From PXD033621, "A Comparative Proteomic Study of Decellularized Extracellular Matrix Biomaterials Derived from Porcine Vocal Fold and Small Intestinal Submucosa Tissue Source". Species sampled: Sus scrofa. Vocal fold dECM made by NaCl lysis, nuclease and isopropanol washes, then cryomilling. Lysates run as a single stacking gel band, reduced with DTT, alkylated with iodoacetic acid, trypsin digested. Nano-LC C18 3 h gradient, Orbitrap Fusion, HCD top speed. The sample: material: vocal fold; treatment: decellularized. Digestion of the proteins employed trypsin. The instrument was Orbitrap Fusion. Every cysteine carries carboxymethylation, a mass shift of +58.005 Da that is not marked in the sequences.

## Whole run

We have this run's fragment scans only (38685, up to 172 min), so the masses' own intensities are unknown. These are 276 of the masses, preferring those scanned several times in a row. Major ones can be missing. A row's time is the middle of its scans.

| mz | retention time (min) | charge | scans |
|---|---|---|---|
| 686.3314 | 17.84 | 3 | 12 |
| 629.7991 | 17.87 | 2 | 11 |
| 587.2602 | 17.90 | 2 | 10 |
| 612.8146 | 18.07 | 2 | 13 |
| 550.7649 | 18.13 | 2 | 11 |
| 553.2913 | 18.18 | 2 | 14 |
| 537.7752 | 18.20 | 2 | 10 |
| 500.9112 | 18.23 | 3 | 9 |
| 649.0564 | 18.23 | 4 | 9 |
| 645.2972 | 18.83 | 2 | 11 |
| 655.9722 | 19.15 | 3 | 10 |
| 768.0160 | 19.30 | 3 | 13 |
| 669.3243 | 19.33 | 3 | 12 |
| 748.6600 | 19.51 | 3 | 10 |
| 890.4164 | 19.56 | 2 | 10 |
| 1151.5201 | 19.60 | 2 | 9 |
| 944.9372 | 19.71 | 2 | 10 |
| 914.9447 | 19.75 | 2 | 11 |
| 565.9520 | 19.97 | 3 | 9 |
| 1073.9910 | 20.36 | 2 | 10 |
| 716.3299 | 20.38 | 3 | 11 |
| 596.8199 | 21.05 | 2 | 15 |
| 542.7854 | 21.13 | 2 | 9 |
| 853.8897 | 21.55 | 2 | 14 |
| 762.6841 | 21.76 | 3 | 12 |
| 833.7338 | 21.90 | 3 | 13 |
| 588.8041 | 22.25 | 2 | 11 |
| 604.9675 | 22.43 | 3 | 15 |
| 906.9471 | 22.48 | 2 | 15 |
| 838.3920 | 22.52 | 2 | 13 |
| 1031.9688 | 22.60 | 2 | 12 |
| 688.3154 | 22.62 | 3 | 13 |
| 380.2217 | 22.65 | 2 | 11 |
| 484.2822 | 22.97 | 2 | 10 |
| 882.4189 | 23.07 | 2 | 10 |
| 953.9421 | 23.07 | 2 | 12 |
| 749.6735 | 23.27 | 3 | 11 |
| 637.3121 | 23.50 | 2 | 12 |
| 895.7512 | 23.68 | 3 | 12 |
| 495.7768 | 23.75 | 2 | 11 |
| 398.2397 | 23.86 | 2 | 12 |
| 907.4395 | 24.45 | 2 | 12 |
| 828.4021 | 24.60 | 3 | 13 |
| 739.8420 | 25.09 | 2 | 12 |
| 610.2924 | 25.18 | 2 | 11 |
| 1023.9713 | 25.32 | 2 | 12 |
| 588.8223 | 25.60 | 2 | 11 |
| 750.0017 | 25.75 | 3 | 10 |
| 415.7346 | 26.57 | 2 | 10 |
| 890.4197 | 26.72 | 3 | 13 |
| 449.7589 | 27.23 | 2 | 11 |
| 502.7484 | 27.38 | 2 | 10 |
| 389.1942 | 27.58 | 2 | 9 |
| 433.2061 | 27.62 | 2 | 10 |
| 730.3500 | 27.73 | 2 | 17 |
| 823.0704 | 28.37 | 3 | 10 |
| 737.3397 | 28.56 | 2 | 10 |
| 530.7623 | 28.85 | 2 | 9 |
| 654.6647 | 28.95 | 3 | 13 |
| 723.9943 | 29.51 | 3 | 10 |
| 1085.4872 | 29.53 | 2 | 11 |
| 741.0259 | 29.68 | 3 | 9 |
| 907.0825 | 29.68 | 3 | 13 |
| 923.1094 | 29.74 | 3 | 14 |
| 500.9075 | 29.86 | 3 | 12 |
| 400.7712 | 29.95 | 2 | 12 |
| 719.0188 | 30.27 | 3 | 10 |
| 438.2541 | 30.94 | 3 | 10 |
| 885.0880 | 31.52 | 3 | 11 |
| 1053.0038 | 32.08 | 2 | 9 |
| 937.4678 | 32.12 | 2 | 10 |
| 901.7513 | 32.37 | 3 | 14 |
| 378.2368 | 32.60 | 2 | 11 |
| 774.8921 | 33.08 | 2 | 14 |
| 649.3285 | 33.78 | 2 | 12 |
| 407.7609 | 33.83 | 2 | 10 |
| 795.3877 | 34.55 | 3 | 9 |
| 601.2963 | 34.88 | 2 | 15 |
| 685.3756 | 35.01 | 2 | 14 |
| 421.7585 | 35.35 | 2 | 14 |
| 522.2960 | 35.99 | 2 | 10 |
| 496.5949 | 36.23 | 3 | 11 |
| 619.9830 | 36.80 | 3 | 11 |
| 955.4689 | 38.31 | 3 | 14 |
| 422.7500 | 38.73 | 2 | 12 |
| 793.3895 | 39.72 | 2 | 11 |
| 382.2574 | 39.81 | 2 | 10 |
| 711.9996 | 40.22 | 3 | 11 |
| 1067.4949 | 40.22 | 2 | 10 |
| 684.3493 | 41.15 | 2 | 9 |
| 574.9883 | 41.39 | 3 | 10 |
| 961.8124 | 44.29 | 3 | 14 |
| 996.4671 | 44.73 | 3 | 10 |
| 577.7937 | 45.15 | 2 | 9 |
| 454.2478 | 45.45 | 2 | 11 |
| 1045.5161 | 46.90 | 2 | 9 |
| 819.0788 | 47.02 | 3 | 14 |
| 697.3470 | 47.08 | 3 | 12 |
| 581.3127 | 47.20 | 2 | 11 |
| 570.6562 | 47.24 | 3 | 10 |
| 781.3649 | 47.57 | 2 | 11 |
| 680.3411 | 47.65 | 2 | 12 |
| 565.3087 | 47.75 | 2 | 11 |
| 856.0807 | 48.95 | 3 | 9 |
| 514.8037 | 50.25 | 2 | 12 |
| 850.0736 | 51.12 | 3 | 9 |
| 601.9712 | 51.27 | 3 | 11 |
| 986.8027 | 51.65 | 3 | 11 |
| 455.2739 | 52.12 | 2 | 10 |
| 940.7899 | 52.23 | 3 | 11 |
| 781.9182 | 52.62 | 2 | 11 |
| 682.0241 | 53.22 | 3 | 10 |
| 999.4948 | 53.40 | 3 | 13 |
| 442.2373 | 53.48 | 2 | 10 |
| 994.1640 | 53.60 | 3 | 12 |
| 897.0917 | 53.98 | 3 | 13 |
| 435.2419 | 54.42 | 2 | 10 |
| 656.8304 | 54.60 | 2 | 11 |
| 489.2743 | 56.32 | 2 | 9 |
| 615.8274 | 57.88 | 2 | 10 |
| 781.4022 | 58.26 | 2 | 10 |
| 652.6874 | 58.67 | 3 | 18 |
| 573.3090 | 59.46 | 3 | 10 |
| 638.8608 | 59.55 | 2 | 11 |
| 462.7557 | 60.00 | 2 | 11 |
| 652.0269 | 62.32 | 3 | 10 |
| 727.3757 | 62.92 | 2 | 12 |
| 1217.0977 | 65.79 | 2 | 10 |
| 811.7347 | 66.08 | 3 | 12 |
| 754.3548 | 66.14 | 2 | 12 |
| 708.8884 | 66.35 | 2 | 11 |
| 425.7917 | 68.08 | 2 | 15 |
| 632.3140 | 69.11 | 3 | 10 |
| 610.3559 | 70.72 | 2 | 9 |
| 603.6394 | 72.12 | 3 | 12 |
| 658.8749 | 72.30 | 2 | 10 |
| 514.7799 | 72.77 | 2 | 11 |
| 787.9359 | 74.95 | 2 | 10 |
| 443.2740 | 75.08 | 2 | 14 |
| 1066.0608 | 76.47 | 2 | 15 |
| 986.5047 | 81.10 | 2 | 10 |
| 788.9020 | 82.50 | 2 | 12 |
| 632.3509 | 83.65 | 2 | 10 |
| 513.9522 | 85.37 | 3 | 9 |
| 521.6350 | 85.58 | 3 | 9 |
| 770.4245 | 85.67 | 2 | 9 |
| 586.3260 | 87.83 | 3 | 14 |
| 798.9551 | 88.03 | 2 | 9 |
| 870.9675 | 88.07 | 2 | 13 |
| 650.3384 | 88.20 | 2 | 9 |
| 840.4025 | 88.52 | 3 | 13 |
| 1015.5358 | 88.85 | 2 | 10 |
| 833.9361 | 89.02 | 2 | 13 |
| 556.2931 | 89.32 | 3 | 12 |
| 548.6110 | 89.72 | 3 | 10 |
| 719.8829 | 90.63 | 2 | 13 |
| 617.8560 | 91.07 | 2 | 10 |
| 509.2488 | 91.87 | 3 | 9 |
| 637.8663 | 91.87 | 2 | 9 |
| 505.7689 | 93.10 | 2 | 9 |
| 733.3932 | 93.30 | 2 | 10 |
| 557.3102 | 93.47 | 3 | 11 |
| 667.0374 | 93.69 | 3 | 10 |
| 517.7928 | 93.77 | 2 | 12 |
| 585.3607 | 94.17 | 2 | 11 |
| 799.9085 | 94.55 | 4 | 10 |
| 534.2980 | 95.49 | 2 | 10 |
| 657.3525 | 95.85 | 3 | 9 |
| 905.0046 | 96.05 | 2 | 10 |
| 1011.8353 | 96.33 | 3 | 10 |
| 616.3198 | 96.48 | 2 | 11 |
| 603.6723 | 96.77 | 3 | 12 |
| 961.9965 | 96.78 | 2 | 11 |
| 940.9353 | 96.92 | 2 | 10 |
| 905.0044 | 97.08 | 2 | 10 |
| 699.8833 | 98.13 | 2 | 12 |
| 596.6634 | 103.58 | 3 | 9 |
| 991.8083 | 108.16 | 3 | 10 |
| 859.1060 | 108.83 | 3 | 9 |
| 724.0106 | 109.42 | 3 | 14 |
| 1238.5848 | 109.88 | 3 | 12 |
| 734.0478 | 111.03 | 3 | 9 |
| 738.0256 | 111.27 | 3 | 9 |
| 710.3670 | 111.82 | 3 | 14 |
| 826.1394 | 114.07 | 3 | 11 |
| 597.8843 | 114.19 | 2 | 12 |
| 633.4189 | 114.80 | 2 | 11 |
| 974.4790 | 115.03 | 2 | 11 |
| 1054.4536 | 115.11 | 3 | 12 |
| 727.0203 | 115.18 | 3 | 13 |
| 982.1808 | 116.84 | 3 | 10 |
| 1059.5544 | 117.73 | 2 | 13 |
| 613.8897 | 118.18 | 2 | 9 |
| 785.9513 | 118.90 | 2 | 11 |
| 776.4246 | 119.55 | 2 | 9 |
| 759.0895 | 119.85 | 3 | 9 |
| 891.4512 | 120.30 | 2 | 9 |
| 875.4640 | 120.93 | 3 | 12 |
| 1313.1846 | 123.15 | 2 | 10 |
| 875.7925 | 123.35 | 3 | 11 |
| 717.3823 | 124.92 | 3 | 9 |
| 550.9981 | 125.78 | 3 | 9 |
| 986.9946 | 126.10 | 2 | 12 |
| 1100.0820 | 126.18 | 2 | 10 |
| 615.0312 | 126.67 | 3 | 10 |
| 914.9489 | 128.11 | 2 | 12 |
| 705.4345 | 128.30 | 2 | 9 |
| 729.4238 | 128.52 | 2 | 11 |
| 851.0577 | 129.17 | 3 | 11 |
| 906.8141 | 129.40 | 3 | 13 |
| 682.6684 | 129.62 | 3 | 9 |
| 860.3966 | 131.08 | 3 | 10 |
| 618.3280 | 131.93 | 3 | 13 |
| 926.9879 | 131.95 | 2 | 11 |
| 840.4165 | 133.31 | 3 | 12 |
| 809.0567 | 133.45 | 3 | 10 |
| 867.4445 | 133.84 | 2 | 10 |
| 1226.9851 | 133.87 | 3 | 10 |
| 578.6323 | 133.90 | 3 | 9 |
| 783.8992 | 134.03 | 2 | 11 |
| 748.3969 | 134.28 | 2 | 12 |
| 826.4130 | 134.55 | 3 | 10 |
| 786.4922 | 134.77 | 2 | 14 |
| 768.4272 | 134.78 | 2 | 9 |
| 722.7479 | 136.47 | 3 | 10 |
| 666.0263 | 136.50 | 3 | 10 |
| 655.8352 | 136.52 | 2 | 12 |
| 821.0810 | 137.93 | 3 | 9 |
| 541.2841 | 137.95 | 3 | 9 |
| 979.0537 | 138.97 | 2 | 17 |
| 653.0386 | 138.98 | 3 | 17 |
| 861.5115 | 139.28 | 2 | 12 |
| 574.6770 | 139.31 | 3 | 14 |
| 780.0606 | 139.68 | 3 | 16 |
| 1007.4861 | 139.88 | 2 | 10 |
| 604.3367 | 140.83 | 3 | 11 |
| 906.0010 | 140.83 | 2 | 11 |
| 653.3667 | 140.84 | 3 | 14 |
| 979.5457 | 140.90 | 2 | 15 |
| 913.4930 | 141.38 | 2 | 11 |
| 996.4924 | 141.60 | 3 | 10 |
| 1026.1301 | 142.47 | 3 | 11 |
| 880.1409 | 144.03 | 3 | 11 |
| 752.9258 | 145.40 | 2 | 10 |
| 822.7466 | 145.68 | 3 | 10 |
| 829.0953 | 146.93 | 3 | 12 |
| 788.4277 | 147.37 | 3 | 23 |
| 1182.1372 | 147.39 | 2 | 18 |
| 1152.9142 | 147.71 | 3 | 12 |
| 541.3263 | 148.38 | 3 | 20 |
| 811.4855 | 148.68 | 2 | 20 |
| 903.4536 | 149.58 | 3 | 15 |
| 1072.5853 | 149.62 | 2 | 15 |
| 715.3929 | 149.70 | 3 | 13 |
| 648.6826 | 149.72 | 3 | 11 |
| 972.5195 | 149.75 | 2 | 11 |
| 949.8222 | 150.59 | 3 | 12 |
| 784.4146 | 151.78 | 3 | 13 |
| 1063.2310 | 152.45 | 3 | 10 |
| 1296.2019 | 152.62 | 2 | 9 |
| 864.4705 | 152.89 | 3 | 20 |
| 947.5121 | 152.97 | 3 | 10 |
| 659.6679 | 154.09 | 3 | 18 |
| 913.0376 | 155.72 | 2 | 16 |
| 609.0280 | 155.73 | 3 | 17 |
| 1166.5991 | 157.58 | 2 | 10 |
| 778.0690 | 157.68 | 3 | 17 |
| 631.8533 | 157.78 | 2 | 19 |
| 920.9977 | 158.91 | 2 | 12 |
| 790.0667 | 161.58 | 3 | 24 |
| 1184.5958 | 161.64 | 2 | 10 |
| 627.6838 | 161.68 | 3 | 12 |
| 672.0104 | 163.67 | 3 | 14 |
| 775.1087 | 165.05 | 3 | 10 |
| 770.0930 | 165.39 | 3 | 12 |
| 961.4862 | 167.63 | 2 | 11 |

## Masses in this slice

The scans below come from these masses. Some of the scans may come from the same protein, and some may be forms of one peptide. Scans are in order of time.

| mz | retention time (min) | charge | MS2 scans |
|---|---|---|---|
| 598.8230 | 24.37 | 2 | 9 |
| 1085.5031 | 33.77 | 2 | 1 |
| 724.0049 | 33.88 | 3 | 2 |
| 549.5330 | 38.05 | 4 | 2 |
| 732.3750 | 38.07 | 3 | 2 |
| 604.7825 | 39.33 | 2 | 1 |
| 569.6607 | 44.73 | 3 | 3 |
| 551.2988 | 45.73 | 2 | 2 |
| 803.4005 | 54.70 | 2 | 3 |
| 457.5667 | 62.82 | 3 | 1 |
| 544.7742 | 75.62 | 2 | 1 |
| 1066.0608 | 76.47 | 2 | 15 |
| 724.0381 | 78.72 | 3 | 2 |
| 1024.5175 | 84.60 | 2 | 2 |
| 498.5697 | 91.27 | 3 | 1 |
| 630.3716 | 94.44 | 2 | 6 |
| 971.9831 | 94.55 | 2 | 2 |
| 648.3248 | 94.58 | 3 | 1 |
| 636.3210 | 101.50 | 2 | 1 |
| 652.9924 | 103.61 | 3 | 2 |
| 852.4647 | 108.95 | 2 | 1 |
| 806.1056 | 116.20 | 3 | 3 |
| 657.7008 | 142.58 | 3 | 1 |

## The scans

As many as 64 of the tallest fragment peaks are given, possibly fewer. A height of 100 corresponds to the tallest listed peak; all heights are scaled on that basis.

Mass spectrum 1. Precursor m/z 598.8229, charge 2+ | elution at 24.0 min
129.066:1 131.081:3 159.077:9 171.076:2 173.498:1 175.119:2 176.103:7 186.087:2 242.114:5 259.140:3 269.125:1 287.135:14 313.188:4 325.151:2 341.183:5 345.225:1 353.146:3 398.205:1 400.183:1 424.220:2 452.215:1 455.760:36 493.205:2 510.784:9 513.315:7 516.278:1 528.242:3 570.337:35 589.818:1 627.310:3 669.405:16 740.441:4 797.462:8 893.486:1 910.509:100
Interpreted peaks:
| m/z | ion |
|---|---|
| 131.081 | a2 |
| 159.077 | b2 |
| 175.119 | y1 |
| 400.183 | b5 |
| 510.784 | y11-H2O++ |
| 589.818 | precursor-H2O++ |
| 740.441 | y7 |
| 797.462 | y8 |
Match: ASPGSGGGQPLLR
ID confidence: probable
Other contenders: none found
From: Sarcosine dehydrogenase, mitochondrial (A0A8D1BQY7)

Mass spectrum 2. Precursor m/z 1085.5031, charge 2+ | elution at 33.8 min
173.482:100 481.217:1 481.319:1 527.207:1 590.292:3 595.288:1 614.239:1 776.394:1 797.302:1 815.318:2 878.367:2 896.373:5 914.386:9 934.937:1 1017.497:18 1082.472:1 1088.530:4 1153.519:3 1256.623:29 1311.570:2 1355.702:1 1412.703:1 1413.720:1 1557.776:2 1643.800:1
Interpreted peaks:
| m/z | ion |
|---|---|
| 527.207 | b6 |
| 590.292 | y7 |
| 614.239 | b7 |
| 776.394 | y9 |
| 797.302 | b10-H2O |
| 815.318 | b10 |
| 896.373 | b11-H2O |
| 914.386 | b11 |
| 1017.497 | y12 |
| 1082.472 | b13 |
| 1088.530 | y13 |
| 1153.519 | b14 |
| 1256.623 | y15 |
| 1355.702 | y16 |
| 1412.703 | y17 |
| 1643.800 | y20 |
Match: DGEGPASGSGVPAAPGSSVGQGGGSK
ID confidence: probable
Other contenders: none found
From: Polymeric immunoglobulin receptor (Q9N2H7)

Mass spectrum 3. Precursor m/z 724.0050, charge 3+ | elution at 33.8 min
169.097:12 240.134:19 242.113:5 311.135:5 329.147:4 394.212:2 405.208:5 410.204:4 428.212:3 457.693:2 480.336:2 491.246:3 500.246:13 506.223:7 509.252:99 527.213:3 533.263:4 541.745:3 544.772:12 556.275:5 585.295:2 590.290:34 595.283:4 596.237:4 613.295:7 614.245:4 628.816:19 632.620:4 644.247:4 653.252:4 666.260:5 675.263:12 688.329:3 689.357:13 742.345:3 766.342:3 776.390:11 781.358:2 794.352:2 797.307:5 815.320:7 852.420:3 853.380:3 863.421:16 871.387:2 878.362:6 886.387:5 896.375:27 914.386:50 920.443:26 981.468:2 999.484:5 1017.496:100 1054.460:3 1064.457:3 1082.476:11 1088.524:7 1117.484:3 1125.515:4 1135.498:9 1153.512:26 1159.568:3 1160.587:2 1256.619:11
The same neutral mass as scan 2, at another charge and at about the same time. Shared peaks include scan 2's b11, b13, b14, y7, y9, y12, y13 and y15.
Interpreted peaks:
| m/z | ion |
|---|---|
| 169.097 | internal-PA |
| 240.134 | internal-PAA |
| 242.113 | internal-PGS |
| 329.147 | internal-PGSS |
| 394.212 | internal-PAAPG |
| 405.208 | y5 |
| 428.212 | internal-PGSSV |
| 500.246 | y12-H2O++ |
| 509.252 | y12++ |
| 527.213 | b6 |
| 533.263 | y6 |
| 544.772 | y13++ |
| 590.290 | y7 |
| 596.237 | b7-H2O |
| 614.245 | b7 |
| 628.816 | y15++ |
| 653.252 | b8-H2O |
| 689.357 | y8 |
| 776.390 | y9 |
| 797.307 | b10-H2O |
| 815.320 | b10 |
| 863.421 | y10 |
| 886.387 | a11 |
| 896.375 | b11-H2O |
| 914.386 | b11 |
| 920.443 | y11 |
| 999.484 | y24++ |
| 1017.496 | y12 |
| 1064.457 | b13-H2O |
| 1082.476 | b13 |
| 1088.524 | y13 |
| 1125.515 | a14 |
| 1135.498 | b14-H2O |
| 1153.512 | b14 |
| 1159.568 | y14 |
| 1256.619 | y15 |
Match: DGEGPASGSGVPAAPGSSVGQGGGSK
ID confidence: secure
Other contenders: none found
From: Polymeric immunoglobulin receptor (Q9N2H7)

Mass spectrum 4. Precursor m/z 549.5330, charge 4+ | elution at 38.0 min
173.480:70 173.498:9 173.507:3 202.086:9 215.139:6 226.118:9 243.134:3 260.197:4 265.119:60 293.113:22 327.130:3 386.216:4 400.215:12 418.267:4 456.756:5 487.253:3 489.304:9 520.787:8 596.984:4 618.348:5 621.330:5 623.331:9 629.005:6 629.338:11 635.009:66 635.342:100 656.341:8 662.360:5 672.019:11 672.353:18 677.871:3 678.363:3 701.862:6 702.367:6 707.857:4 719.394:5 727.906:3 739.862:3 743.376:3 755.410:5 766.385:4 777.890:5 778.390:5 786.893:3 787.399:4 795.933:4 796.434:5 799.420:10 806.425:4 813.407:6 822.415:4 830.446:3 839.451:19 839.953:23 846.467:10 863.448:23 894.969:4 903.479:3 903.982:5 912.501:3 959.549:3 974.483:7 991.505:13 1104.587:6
Interpreted peaks:
| m/z | ion |
|---|---|
| 260.197 | y2 |
| 265.119 | a2 |
| 293.113 | b2 |
| 418.267 | y4 |
| 487.253 | y10-H2O++ |
| 489.304 | y5 |
| 618.348 | y6 |
| 621.330 | y12++ |
| 635.009 | y18+++ |
| 635.342 | y18+++ isotope |
| 662.360 | internal-PQSHVL |
| 677.871 | y13++ |
| 702.367 | y7-NH3 |
| 719.394 | y7 |
| 795.933 | y15++ |
| 796.434 | y15++ isotope |
| 806.425 | y8 |
| 830.446 | y16-H2O++ |
| 839.451 | y16++ |
| 839.953 | y16++ isotope |
| 863.448 | y9 |
| 894.969 | y17-NH3++ |
| 903.479 | y17++ |
| 903.982 | y17++ isotope |
| 974.483 | y10-NH3 |
| 991.505 | y10 |
| 1104.587 | y11 |
Match: YEPQSHVLHIQGSTEASAIK
ID confidence: secure
Other contenders: none found
From: Protein disulfide-isomerase (A0A8D0U721)

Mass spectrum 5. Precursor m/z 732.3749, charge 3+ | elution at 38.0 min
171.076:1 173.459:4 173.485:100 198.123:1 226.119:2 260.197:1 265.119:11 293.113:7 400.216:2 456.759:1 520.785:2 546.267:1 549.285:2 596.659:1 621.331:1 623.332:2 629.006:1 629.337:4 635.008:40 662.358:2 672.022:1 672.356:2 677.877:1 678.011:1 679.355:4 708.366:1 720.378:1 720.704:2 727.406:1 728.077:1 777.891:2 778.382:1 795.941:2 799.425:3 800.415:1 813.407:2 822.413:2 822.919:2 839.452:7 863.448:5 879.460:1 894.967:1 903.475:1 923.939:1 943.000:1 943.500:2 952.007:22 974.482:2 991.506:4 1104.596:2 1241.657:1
The same neutral mass as scan 4, in a different charge state and at about the same time. Shared peaks include that scan's y10, y11, y12++, y13++, y15++, y16++, y17++ and y18+++.
Interpreted peaks:
| m/z | ion |
|---|---|
| 260.197 | y2 |
| 265.119 | a2 |
| 293.113 | b2 |
| 546.267 | b9++ |
| 621.331 | y12++ |
| 635.008 | y18+++ |
| 677.877 | y13++ |
| 727.406 | y14++ |
| 795.941 | y15++ |
| 839.452 | y16++ |
| 863.448 | y9 |
| 894.967 | y17-NH3++ |
| 903.475 | y17++ |
| 923.939 | b17-H2O++ |
| 943.000 | y18-H2O++ |
| 943.500 | y18-NH3++ |
| 952.007 | y18++ |
| 974.482 | y10-NH3 |
| 991.506 | y10 |
| 1104.596 | y11 |
| 1241.657 | y12 |
Match: YEPQSHVLHIQGSTEASAIK
ID confidence: secure
Other contenders: none found
From: Protein disulfide-isomerase (A0A8D0U721)

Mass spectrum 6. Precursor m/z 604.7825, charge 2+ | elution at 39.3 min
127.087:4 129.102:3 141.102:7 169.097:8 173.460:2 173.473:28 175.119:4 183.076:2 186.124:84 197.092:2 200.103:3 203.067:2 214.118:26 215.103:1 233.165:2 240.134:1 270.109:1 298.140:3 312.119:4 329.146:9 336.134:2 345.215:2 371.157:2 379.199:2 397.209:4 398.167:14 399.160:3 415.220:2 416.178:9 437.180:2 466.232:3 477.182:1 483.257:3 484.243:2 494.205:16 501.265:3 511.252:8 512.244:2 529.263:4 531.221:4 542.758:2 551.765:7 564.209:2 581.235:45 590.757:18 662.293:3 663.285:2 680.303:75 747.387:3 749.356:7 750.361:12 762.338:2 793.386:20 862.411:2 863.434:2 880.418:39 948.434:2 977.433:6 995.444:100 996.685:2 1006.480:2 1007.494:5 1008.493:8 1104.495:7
Interpreted peaks:
| m/z | ion |
|---|---|
| 175.119 | y1 |
| 203.067 | b2 |
| 329.146 | internal-DNV |
| 398.167 | b4-H2O |
| 416.178 | b4 |
| 501.265 | a5 |
| 511.252 | b5-H2O |
| 529.263 | b5 |
| 662.293 | y6-H2O |
| 663.285 | y6-NH3 |
| 680.303 | y6 |
| 793.386 | y7 |
| 1104.495 | y10-NH3 |
Match: SDNVLPM[Oxidation]SSSR
ID confidence: probable
Other contenders: none found
From: Uncharacterized protein (A0A4X1TQK8)

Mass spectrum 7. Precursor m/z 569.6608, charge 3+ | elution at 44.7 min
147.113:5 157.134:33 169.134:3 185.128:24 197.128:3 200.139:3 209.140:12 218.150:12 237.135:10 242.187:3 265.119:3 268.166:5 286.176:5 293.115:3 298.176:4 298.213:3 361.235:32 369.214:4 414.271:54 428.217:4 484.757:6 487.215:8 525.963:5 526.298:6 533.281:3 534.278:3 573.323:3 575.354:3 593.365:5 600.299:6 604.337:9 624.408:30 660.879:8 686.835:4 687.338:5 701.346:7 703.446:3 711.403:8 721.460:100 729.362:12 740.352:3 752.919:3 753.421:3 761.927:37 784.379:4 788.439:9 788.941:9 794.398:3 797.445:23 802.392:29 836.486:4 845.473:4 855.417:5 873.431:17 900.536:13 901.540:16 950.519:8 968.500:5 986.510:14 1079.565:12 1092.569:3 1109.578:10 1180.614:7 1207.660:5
Interpreted peaks:
| m/z | ion |
|---|---|
| 147.113 | y1 |
| 157.134 | a2 |
| 169.134 | internal-PV-CO |
| 185.128 | b2 |
| 197.128 | internal-PV |
| 200.139 | y2-H2O |
| 218.150 | y2 |
| 242.187 | internal-LK |
| 268.166 | b3-H2O |
| 286.176 | b3 |
| 361.235 | y7++ |
| 369.214 | b4-H2O |
| 414.271 | y4 |
| 484.757 | b9-H2O++ |
| 487.215 | internal-KEND |
| 533.281 | b10-H2O++ |
| 575.354 | internal-PPIPVA |
| 604.337 | y11++ |
| 624.408 | y6 |
| 660.879 | y12++ |
| 711.403 | y13++ |
| 721.460 | y7 |
| 752.919 | y14-H2O++ |
| 753.421 | y14-NH3++ |
| 761.927 | y14++ |
| 788.439 | y15-H2O++ |
| 788.941 | y15-H2O++ isotope |
| 797.445 | y15++ |
| 836.486 | y8 |
| 968.500 | b9-H2O |
| 986.510 | b9 |
| 1079.565 | y10 |
| 1180.614 | b11 |
| 1207.660 | y11 |
Match: IATTLKENDPPIPVAK
ID confidence: secure
Other contenders: none found
From: Protein disulfide-isomerase (A0A8D0U721)

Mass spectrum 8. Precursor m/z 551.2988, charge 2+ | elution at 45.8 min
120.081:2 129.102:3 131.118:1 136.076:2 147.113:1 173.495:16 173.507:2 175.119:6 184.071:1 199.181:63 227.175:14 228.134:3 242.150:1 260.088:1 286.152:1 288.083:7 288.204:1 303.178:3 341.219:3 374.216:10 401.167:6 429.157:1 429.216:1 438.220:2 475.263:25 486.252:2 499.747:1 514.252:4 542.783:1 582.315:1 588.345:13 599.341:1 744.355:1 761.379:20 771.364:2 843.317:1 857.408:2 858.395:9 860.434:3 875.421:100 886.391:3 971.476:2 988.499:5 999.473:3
Interpreted peaks: none
Match: no peptide assigned

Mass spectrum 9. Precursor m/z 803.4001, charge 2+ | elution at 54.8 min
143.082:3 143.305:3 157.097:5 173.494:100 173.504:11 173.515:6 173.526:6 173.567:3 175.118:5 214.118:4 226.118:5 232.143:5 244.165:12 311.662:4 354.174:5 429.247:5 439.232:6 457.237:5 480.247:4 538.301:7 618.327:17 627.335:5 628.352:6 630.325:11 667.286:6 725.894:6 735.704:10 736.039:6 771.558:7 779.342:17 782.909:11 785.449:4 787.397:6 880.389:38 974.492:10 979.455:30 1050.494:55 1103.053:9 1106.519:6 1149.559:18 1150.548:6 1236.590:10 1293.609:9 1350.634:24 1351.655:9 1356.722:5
Interpreted peaks:
| m/z | ion |
|---|---|
| 157.097 | b2 |
| 214.118 | internal-VGG |
| 244.165 | y2 |
| 429.247 | a6 |
| 439.232 | b6-H2O |
| 457.237 | b6 |
| 538.301 | b7-H2O |
| 618.327 | y5 |
| 779.342 | y6 |
| 880.389 | y7 |
| 979.455 | y8 |
| 1050.494 | y9 |
| 1149.559 | y10 |
| 1236.590 | y11 |
| 1293.609 | y12 |
| 1350.634 | y13 |
Match: GVVGGSVAVTCPYNPK
ID confidence: secure
Other contenders: none found
From: Polymeric immunoglobulin receptor (Q9N2H7)

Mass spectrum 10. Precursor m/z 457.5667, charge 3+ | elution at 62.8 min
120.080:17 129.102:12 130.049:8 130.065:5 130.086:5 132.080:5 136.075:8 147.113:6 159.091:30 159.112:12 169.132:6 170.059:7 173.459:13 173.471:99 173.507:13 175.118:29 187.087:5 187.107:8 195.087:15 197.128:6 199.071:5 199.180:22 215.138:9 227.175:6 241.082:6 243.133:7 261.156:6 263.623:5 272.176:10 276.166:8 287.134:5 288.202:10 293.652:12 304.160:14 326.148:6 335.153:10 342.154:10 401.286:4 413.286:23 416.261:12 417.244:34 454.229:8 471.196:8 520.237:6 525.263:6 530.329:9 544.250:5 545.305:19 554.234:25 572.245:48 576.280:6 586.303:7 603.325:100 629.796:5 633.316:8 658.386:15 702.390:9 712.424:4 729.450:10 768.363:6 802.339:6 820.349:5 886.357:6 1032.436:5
Interpreted peaks:
| m/z | ion |
|---|---|
| 120.080 | immonium F |
| 159.091 | immonium W |
| 169.132 | internal-PV-CO |
| 175.118 | y1 |
| 195.087 | b2 |
| 197.128 | internal-PV |
| 215.138 | internal-IE-CO |
| 243.133 | internal-IE |
| 287.134 | y2-NH3 |
| 293.652 | y4-NH3++ |
| 304.160 | y2 |
| 326.148 | b6-H2O++ |
| 335.153 | b6++ |
| 342.154 | b3 |
| 417.244 | y3 |
| 471.196 | b4 |
| 525.263 | b9-H2O++ |
| 544.250 | a5 |
| 554.234 | b5-H2O |
| 572.245 | b5 |
| 586.303 | y4-NH3 |
| 603.325 | y4 |
| 702.390 | y5 |
| 768.363 | b7 |
Match: GHFETPVWIER
ID confidence: secure
Other contenders: none found
From: Neutral alpha-glucosidase AB (GANAB, P79403)

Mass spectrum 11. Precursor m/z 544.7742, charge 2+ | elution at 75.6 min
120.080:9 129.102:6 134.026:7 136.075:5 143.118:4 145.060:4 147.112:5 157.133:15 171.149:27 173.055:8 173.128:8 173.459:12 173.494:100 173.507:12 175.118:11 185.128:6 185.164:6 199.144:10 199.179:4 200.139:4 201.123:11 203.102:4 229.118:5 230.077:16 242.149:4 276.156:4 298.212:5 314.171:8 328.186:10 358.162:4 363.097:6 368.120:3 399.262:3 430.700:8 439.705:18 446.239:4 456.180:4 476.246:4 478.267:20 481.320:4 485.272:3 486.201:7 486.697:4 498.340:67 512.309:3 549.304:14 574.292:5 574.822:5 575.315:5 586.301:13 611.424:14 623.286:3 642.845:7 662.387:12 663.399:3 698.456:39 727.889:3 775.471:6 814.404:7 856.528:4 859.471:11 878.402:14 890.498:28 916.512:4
Interpreted peaks:
| m/z | ion |
|---|---|
| 145.060 | a2 |
| 173.055 | b2 |
| 175.118 | y1 |
| 230.077 | b3 |
| 363.097 | internal-GGCS |
| 498.340 | y4 |
| 611.424 | y5 |
| 698.456 | y6 |
| 859.471 | y7 |
Match: DGGCSLPILR
ID confidence: secure
Other contenders: none found
From: Latent-transforming growth factor beta-binding protein 4 (A0A480KBI3)
Likely also present: VVDLLAPYAK [z=2] - y1 147.112, b2 199.144, b3 314.171, y4 478.267, y5 549.304, y6 662.387, y7 775.471, y8 890.498

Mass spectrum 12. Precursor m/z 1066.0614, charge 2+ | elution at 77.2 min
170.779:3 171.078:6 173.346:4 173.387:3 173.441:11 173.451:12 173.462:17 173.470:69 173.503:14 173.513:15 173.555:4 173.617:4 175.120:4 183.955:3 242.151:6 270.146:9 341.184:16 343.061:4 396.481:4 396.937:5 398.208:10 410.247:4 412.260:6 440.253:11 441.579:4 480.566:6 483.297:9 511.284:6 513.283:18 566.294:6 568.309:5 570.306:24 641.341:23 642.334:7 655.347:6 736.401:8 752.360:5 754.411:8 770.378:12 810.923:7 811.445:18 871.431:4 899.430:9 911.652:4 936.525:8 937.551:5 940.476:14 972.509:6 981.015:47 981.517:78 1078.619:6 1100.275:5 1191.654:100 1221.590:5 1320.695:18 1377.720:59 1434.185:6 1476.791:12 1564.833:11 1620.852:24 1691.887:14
Interpreted peaks: none
Match: unidentified

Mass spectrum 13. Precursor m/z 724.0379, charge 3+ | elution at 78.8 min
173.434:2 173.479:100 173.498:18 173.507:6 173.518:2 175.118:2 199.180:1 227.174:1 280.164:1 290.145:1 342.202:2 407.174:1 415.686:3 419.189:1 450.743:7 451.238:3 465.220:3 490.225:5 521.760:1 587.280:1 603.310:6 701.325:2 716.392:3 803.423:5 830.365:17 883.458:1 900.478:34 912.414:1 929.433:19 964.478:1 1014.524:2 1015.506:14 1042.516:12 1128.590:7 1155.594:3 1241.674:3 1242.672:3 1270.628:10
Interpreted peaks:
| m/z | ion |
|---|---|
| 175.118 | y1 |
| 199.180 | internal-LL-CO |
| 227.174 | internal-LL |
| 290.145 | y2 |
| 342.202 | internal-EVL |
| 407.174 | b7-NH3++ |
| 415.686 | b7++ |
| 419.189 | y3 |
| 450.743 | y8++ |
| 465.220 | b8++ |
| 490.225 | y4 |
| 521.760 | b9++ |
| 587.280 | b5 |
| 603.310 | y5 |
| 701.325 | b6 |
| 716.392 | y6 |
| 803.423 | y7 |
| 830.365 | b7 |
| 883.458 | y8-NH3 |
| 900.478 | y8 |
| 912.414 | b8-NH3 |
| 929.433 | b8 |
| 1014.524 | a9 |
| 1015.506 | y9 |
| 1042.516 | b9 |
| 1128.590 | y10 |
| 1155.594 | b10 |
| 1241.674 | y11 |
| 1242.672 | y11 isotope |
| 1270.628 | b11 |
Match: ARETENEVLLDPSLIAEDR
ID confidence: secure
Other contenders: none found
From: Polymeric immunoglobulin receptor (Q9N2H7)

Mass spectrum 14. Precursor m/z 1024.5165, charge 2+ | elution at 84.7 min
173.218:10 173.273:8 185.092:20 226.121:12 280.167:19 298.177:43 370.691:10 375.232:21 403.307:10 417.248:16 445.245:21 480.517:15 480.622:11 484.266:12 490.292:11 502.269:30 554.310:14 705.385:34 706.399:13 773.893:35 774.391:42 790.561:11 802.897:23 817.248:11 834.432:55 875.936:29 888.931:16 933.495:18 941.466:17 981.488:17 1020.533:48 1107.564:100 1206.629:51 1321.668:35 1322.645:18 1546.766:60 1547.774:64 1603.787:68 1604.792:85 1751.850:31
Interpreted peaks:
| m/z | ion |
|---|---|
| 185.092 | b2 |
| 226.121 | internal-PQ |
| 280.167 | b3-H2O |
| 298.177 | b3 |
| 375.232 | y3 |
| 417.248 | a4 |
| 445.245 | b4 |
| 502.269 | b5 |
| 705.385 | y7 |
| 773.893 | y15++ |
| 774.391 | y15++ isotope |
| 834.432 | y8 |
| 875.936 | y17++ |
| 933.495 | y9 |
| 941.466 | b9 |
| 1020.533 | y10 |
| 1107.564 | y11 |
| 1206.629 | y12 |
| 1321.668 | y13 |
| 1546.766 | y15 |
| 1547.774 | y15 isotope |
| 1603.787 | y16 |
| 1604.792 | y16 isotope |
Match: SPIFGPQDVSSVEGSSVSIR
ID confidence: secure
Other contenders: none found
From: Polymeric immunoglobulin receptor (Q9N2H7)

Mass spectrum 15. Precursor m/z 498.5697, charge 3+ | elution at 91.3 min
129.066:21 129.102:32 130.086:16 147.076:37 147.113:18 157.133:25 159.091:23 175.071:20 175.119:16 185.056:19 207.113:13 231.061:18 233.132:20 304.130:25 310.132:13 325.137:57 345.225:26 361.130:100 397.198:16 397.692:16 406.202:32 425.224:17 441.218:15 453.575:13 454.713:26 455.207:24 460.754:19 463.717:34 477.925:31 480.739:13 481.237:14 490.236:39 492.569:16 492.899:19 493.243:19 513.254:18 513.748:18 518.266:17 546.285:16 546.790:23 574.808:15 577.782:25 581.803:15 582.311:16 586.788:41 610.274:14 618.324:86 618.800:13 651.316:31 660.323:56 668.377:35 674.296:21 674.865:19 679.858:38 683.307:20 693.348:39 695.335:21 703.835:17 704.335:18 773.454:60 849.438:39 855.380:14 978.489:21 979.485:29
Interpreted peaks: none
Match: not identified

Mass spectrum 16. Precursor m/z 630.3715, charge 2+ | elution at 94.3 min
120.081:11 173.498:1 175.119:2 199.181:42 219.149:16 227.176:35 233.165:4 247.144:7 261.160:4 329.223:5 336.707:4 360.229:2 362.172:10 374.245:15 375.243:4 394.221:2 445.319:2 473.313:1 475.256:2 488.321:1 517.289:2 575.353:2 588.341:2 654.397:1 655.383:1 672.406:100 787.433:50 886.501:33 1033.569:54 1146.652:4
Interpreted peaks:
| m/z | ion |
|---|---|
| 120.081 | immonium F |
| 175.119 | y1 |
| 199.181 | a2 |
| 219.149 | internal-FV-CO |
| 227.176 | b2 |
| 233.165 | internal-LF-CO |
| 247.144 | internal-FV |
| 261.160 | internal-LF |
| 336.707 | y6++ |
| 360.229 | internal-LFV |
| 362.172 | internal-FVD |
| 374.245 | b3 |
| 394.221 | y7++ |
| 445.319 | a4 |
| 473.313 | b4 |
| 475.256 | internal-LFVD |
| 488.321 | y4 |
| 517.289 | y9++ |
| 575.353 | y5 |
| 588.341 | b5 |
| 654.397 | y6-H2O |
| 655.383 | y6-NH3 |
| 672.406 | y6 |
| 787.433 | y7 |
| 886.501 | y8 |
| 1033.569 | y9 |
| 1146.652 | y10 |
Match: ILFVDPSLTVR
ID confidence: secure
Other contenders: none found
From: Anterior gradient 2, protein disulphide isomerase family member (AGR2, A0A8W4FA10)

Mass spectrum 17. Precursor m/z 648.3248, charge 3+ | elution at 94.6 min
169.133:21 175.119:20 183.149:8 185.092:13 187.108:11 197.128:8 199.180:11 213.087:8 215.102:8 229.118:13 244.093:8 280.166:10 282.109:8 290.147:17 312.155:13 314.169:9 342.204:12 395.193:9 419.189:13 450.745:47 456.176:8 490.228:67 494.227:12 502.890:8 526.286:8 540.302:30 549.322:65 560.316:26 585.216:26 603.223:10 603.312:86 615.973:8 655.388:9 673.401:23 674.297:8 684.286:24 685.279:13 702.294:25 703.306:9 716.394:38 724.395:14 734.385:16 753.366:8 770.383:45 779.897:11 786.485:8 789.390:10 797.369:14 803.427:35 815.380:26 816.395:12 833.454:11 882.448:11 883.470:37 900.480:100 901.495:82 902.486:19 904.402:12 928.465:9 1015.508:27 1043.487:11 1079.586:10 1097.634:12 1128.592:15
Relative to scan 13, the neutral mass is about 227.14 Da lighter. Shared peaks include scan 13's y4, y5, y6, y7, y8, y8++, y9 and y10. Moved by the same mass: scan 13's b7 to 603.223 (b5 here), b8 to 702.294 (b6 here), b9 to 815.380 (b7 here), b10 to 928.465 (b8 here), b11 to 1043.487 (b9 here).
Interpreted peaks:
| m/z | ion |
|---|---|
| 175.119 | y1 |
| 185.092 | internal-PS |
| 213.087 | b2-H2O |
| 229.118 | internal-EV |
| 244.093 | internal-EN |
| 290.147 | y2 |
| 314.169 | internal-IAE |
| 342.204 | internal-EVL |
| 419.189 | y3 |
| 450.745 | y8++ |
| 456.176 | b4-H2O |
| 490.228 | y4 |
| 585.216 | b5-H2O |
| 603.223 | b5 |
| 603.312 | y5 |
| 674.297 | a6 |
| 684.286 | b6-H2O |
| 702.294 | b6 |
| 716.394 | y6 |
| 797.369 | b7-H2O |
| 803.427 | y7 |
| 815.380 | b7 |
| 900.480 | y8 |
| 928.465 | b8 |
| 1015.508 | y9 |
| 1043.487 | b9 |
| 1128.592 | y10 |
Match: ETENEVLLDPSLIAEDR
ID confidence: secure
Other contenders: none found
From: Polymeric immunoglobulin receptor (Q9N2H7)
Likely also present: ESPVLGYFIDR [z=2] - b5 526.286, y6 770.383, y7 883.470, y9 1079.586

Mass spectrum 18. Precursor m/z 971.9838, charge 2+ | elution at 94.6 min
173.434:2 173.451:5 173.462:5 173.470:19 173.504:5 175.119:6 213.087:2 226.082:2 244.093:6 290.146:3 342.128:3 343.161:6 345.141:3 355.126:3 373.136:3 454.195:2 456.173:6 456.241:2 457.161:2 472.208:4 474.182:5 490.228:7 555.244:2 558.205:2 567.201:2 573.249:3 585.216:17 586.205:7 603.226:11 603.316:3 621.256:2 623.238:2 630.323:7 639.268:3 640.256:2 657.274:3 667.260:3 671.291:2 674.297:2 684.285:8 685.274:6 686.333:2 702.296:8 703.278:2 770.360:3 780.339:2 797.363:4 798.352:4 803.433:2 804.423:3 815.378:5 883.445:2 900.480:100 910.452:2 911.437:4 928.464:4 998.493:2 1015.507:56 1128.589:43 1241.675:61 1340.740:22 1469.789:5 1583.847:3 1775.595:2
The same neutral mass as scan 17, in a different charge state and at about the same time. The peaks in common include that scan's y1, y2, y4, y5, y7, y8, y9 and y10.
Interpreted peaks:
| m/z | ion |
|---|---|
| 175.119 | y1 |
| 213.087 | b2-H2O |
| 226.082 | internal-EN-H2O |
| 244.093 | internal-EN |
| 290.146 | y2 |
| 342.128 | b3-H2O |
| 343.161 | internal-NEV |
| 345.141 | internal-TEN |
| 355.126 | internal-ENE-H2O |
| 373.136 | internal-ENE |
| 456.173 | b4-H2O |
| 457.161 | b4-NH3 |
| 472.208 | internal-ENEV |
| 474.182 | b4 |
| 490.228 | y4 |
| 585.216 | b5-H2O |
| 586.205 | b5-NH3 |
| 603.226 | b5 |
| 603.316 | y5 |
| 674.297 | a6 |
| 684.285 | b6-H2O |
| 685.274 | b6-NH3 |
| 702.296 | b6 |
| 797.363 | b7-H2O |
| 798.352 | b7-NH3 |
| 803.433 | y7 |
| 815.378 | b7 |
| 883.445 | y8-NH3 |
| 900.480 | y8 |
| 910.452 | b8-H2O |
| 911.437 | b8-NH3 |
| 928.464 | b8 |
| 1015.507 | y9 |
| 1128.589 | y10 |
| 1241.675 | y11 |
| 1340.740 | y12 |
| 1469.789 | y13 |
| 1583.847 | y14 |
Match: ETENEVLLDPSLIAEDR
ID confidence: secure
Other contenders: none found
From: Polymeric immunoglobulin receptor (Q9N2H7)

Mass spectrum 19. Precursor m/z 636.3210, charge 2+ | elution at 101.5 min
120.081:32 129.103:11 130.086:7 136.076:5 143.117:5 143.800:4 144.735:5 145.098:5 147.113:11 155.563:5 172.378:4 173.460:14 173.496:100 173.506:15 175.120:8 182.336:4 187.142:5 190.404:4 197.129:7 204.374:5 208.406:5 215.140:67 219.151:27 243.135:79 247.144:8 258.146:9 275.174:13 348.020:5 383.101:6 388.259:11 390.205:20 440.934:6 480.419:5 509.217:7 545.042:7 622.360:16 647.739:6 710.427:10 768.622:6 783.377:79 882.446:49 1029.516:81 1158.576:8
Interpreted peaks:
| m/z | ion |
|---|---|
| 120.081 | immonium F |
| 129.103 | y1-H2O |
| 130.086 | y1-NH3 |
| 147.113 | y1 |
| 215.140 | a2 |
| 219.151 | internal-FV-CO |
| 243.135 | b2 |
| 247.144 | internal-FV |
| 258.146 | y2-NH3 |
| 275.174 | y2 |
| 388.259 | y3 |
| 390.205 | b3 |
| 622.360 | y5 |
| 783.377 | y6 |
| 882.446 | y7 |
| 1029.516 | y8 |
Match: LEFVCSFLQK
ID confidence: secure
Other contenders: none found
From: Nuclear mitotic apparatus protein 1 N-terminal hook domain-containing protein (A0A8D1FLA6)

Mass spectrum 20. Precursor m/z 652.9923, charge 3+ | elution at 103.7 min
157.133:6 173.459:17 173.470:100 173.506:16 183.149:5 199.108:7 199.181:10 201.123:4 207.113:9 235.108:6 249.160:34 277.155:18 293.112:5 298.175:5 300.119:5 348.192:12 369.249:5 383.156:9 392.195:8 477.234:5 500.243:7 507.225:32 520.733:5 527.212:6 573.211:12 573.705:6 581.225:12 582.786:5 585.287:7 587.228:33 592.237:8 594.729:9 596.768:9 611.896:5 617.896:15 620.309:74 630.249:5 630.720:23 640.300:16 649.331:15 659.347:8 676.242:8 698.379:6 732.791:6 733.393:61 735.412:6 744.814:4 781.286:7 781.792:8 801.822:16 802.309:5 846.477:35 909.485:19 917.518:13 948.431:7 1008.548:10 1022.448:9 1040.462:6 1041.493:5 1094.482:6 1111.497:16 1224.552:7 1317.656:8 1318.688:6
Interpreted peaks:
| m/z | ion |
|---|---|
| 207.113 | internal-YA-CO |
| 235.108 | internal-YA |
| 249.160 | a2 |
| 277.155 | b2 |
| 293.112 | internal-YE |
| 300.119 | internal-PSD |
| 348.192 | b3 |
| 392.195 | y3 |
| 507.225 | y4 |
| 527.212 | internal-YAYE |
| 585.287 | internal-PSDTAL |
| 620.309 | y5 |
| 640.300 | b5 |
| 659.347 | y12++ |
| 733.393 | y6 |
| 846.477 | y7 |
| 917.518 | y8 |
| 1022.448 | b9-H2O |
| 1040.462 | b9 |
| 1111.497 | b10 |
Match: LYAYEPSDTALLLDNMK
ID confidence: secure
Other contenders: none found
From: Anterior gradient 2, protein disulphide isomerase family member (AGR2, A0A8W4FA10)

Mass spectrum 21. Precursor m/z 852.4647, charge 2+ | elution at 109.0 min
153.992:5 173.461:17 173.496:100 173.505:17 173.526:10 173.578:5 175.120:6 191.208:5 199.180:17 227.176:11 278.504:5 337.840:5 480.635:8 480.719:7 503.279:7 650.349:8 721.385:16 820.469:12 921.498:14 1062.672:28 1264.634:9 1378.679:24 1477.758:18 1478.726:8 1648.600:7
Interpreted peaks:
| m/z | ion |
|---|---|
| 199.180 | a2 |
| 227.176 | b2 |
| 503.279 | y4 |
| 650.349 | y5 |
| 721.385 | y6 |
| 921.498 | y8 |
| 1264.634 | y11 |
| 1378.679 | y12 |
| 1477.758 | y13 |
Match: IIVNDDLTVAFNELK
ID confidence: secure
Other contenders: none found
From: MAGUK p55 subfamily member 7 (MPP7, A0A8D0Q0D9)

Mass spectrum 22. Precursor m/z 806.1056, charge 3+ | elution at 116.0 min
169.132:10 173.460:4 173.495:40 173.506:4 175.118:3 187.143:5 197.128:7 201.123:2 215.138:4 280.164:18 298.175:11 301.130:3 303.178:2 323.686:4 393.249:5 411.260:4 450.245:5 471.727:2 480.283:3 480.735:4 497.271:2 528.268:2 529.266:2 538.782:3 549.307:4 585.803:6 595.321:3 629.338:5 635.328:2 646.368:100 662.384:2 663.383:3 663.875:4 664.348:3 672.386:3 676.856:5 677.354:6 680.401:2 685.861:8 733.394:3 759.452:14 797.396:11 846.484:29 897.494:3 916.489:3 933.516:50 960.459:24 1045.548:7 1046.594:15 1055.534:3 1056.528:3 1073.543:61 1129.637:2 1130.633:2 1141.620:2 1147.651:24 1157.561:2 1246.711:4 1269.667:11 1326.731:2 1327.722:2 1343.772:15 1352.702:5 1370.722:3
Interpreted peaks:
| m/z | ion |
|---|---|
| 169.132 | internal-PV-CO |
| 175.118 | y1 |
| 187.143 | internal-TL-CO |
| 197.128 | internal-PV |
| 201.123 | internal-VT |
| 215.138 | internal-TL |
| 280.164 | internal-PVT-H2O |
| 298.175 | internal-PVT |
| 301.130 | b2 |
| 303.178 | y2 |
| 323.686 | y5++ |
| 411.260 | internal-LPVT |
| 450.245 | y3 |
| 471.727 | b8-H2O++ |
| 480.735 | b8++ |
| 528.268 | b9-H2O++ |
| 549.307 | y4 |
| 585.803 | b10++ |
| 629.338 | y5-NH3 |
| 635.328 | b11++ |
| 646.368 | y5 |
| 663.383 | y12-H2O++ |
| 663.875 | y12-NH3++ |
| 672.386 | y12++ |
| 676.856 | b12-H2O++ |
| 677.354 | b12-NH3++ |
| 685.861 | b12++ |
| 733.394 | b13-H2O++ |
| 759.452 | y6 |
| 797.396 | b7 |
| 846.484 | y7 |
| 916.489 | y8-NH3 |
| 933.516 | y8 |
| 960.459 | b8 |
| 1045.548 | a9 |
| 1046.594 | y9 |
| 1055.534 | b9-H2O |
| 1056.528 | b9-NH3 |
| 1073.543 | b9 |
| 1129.637 | y10-H2O |
| 1130.633 | y10-NH3 |
| 1147.651 | y10 |
| 1246.711 | y11 |
| 1269.667 | b11 |
| 1326.731 | y12-NH3 |
| 1343.772 | y12 |
| 1352.702 | b12-H2O |
| 1370.722 | b12 |
Match: YHGPQTLYLPVTLSSIPVFQR
ID confidence: secure
Other contenders: none found
From: Neutral alpha-glucosidase AB (GANAB, P79403)

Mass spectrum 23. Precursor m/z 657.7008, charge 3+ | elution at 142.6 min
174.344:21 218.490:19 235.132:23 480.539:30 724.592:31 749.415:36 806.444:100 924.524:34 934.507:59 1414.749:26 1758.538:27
Interpreted peaks:
| m/z | ion |
|---|---|
| 749.415 | y7 |
| 806.444 | y8 |
| 924.524 | b9 |
| 934.507 | y9 |
Match: QQLAGLIAELQGSLSSLSR
ID confidence: uncertain
Other contenders: none found
From: Nuclear mitotic apparatus protein 1 N-terminal hook domain-containing protein (A0A8D1FLA6), if the peptide is right

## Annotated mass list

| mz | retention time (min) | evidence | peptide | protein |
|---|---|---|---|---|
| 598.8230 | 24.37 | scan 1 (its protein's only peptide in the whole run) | ASPGSGGGQPLLR | Sarcosine dehydrogenase, mitochondrial (A0A8D1BQY7) (rests on one peptide) |
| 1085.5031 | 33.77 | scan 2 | DGEGPASGSGVPAAPGSSVGQGGGSK | Polymeric immunoglobulin receptor (Q9N2H7) |
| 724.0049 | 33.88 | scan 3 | DGEGPASGSGVPAAPGSSVGQGGGSK | Polymeric immunoglobulin receptor (Q9N2H7) |
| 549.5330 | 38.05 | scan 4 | YEPQSHVLHIQGSTEASAIK | Protein disulfide-isomerase (A0A8D0U721) |
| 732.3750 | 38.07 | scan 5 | YEPQSHVLHIQGSTEASAIK | Protein disulfide-isomerase (A0A8D0U721) |
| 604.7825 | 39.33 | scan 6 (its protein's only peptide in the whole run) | SDNVLPM[Oxidation]SSSR | Uncharacterized protein (A0A4X1TQK8) (rests on one peptide) |
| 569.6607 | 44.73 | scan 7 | IATTLKENDPPIPVAK | Protein disulfide-isomerase (A0A8D0U721) |
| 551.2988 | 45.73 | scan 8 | unknown | - |
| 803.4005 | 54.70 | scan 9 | GVVGGSVAVTCPYNPK | Polymeric immunoglobulin receptor (Q9N2H7) |
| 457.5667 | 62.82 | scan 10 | GHFETPVWIER | GANAB |
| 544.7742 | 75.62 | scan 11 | DGGCSLPILR | Latent-transforming growth factor beta-binding protein 4 (A0A480KBI3) |
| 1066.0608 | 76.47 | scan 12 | unknown | - |
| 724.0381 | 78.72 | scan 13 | ARETENEVLLDPSLIAEDR | Polymeric immunoglobulin receptor (Q9N2H7) |
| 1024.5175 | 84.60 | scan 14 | SPIFGPQDVSSVEGSSVSIR | Polymeric immunoglobulin receptor (Q9N2H7) |
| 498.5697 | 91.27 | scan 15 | unknown | - |
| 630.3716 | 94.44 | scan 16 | ILFVDPSLTVR | AGR2 |
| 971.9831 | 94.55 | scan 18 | ETENEVLLDPSLIAEDR | Polymeric immunoglobulin receptor (Q9N2H7) |
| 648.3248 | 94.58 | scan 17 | ETENEVLLDPSLIAEDR | Polymeric immunoglobulin receptor (Q9N2H7) |
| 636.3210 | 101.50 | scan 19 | LEFVCSFLQK | Nuclear mitotic apparatus protein 1 N-terminal hook domain-containing protein (A0A8D1FLA6) |
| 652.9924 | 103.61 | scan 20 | LYAYEPSDTALLLDNMK | AGR2 |
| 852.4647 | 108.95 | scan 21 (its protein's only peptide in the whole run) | IIVNDDLTVAFNELK | MPP7 (rests on one peptide) |
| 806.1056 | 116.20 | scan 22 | YHGPQTLYLPVTLSSIPVFQR | GANAB |
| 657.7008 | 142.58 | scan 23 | QQLAGLIAELQGSLSSLSR (uncertain) | Nuclear mitotic apparatus protein 1 N-terminal hook domain-containing protein (A0A8D1FLA6), if the peptide is right |

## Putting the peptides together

- Scans 2, 3, 9, 13, 14, 17 and 18: 5 peptides of Polymeric immunoglobulin receptor (Q9N2H7). These scans cover residues 20-39, 356-371, 585-603 and 607-632 of its 758 residues.
- Scans 4, 5 and 7: 2 peptides of Protein disulfide-isomerase (A0A8D0U721). These scans cover residues 150-165 and 413-432 of its 691 residues.
- Scans 10 and 22: 2 peptides of Neutral alpha-glucosidase AB (GANAB, P79403). These scans cover residues 785-805 and 881-891 of its 944 residues.
- Scans 16 and 20: 2 peptides of Anterior gradient 2, protein disulphide isomerase family member (AGR2, A0A8W4FA10). These scans cover residues 128-138 and 149-165 of its 213 residues.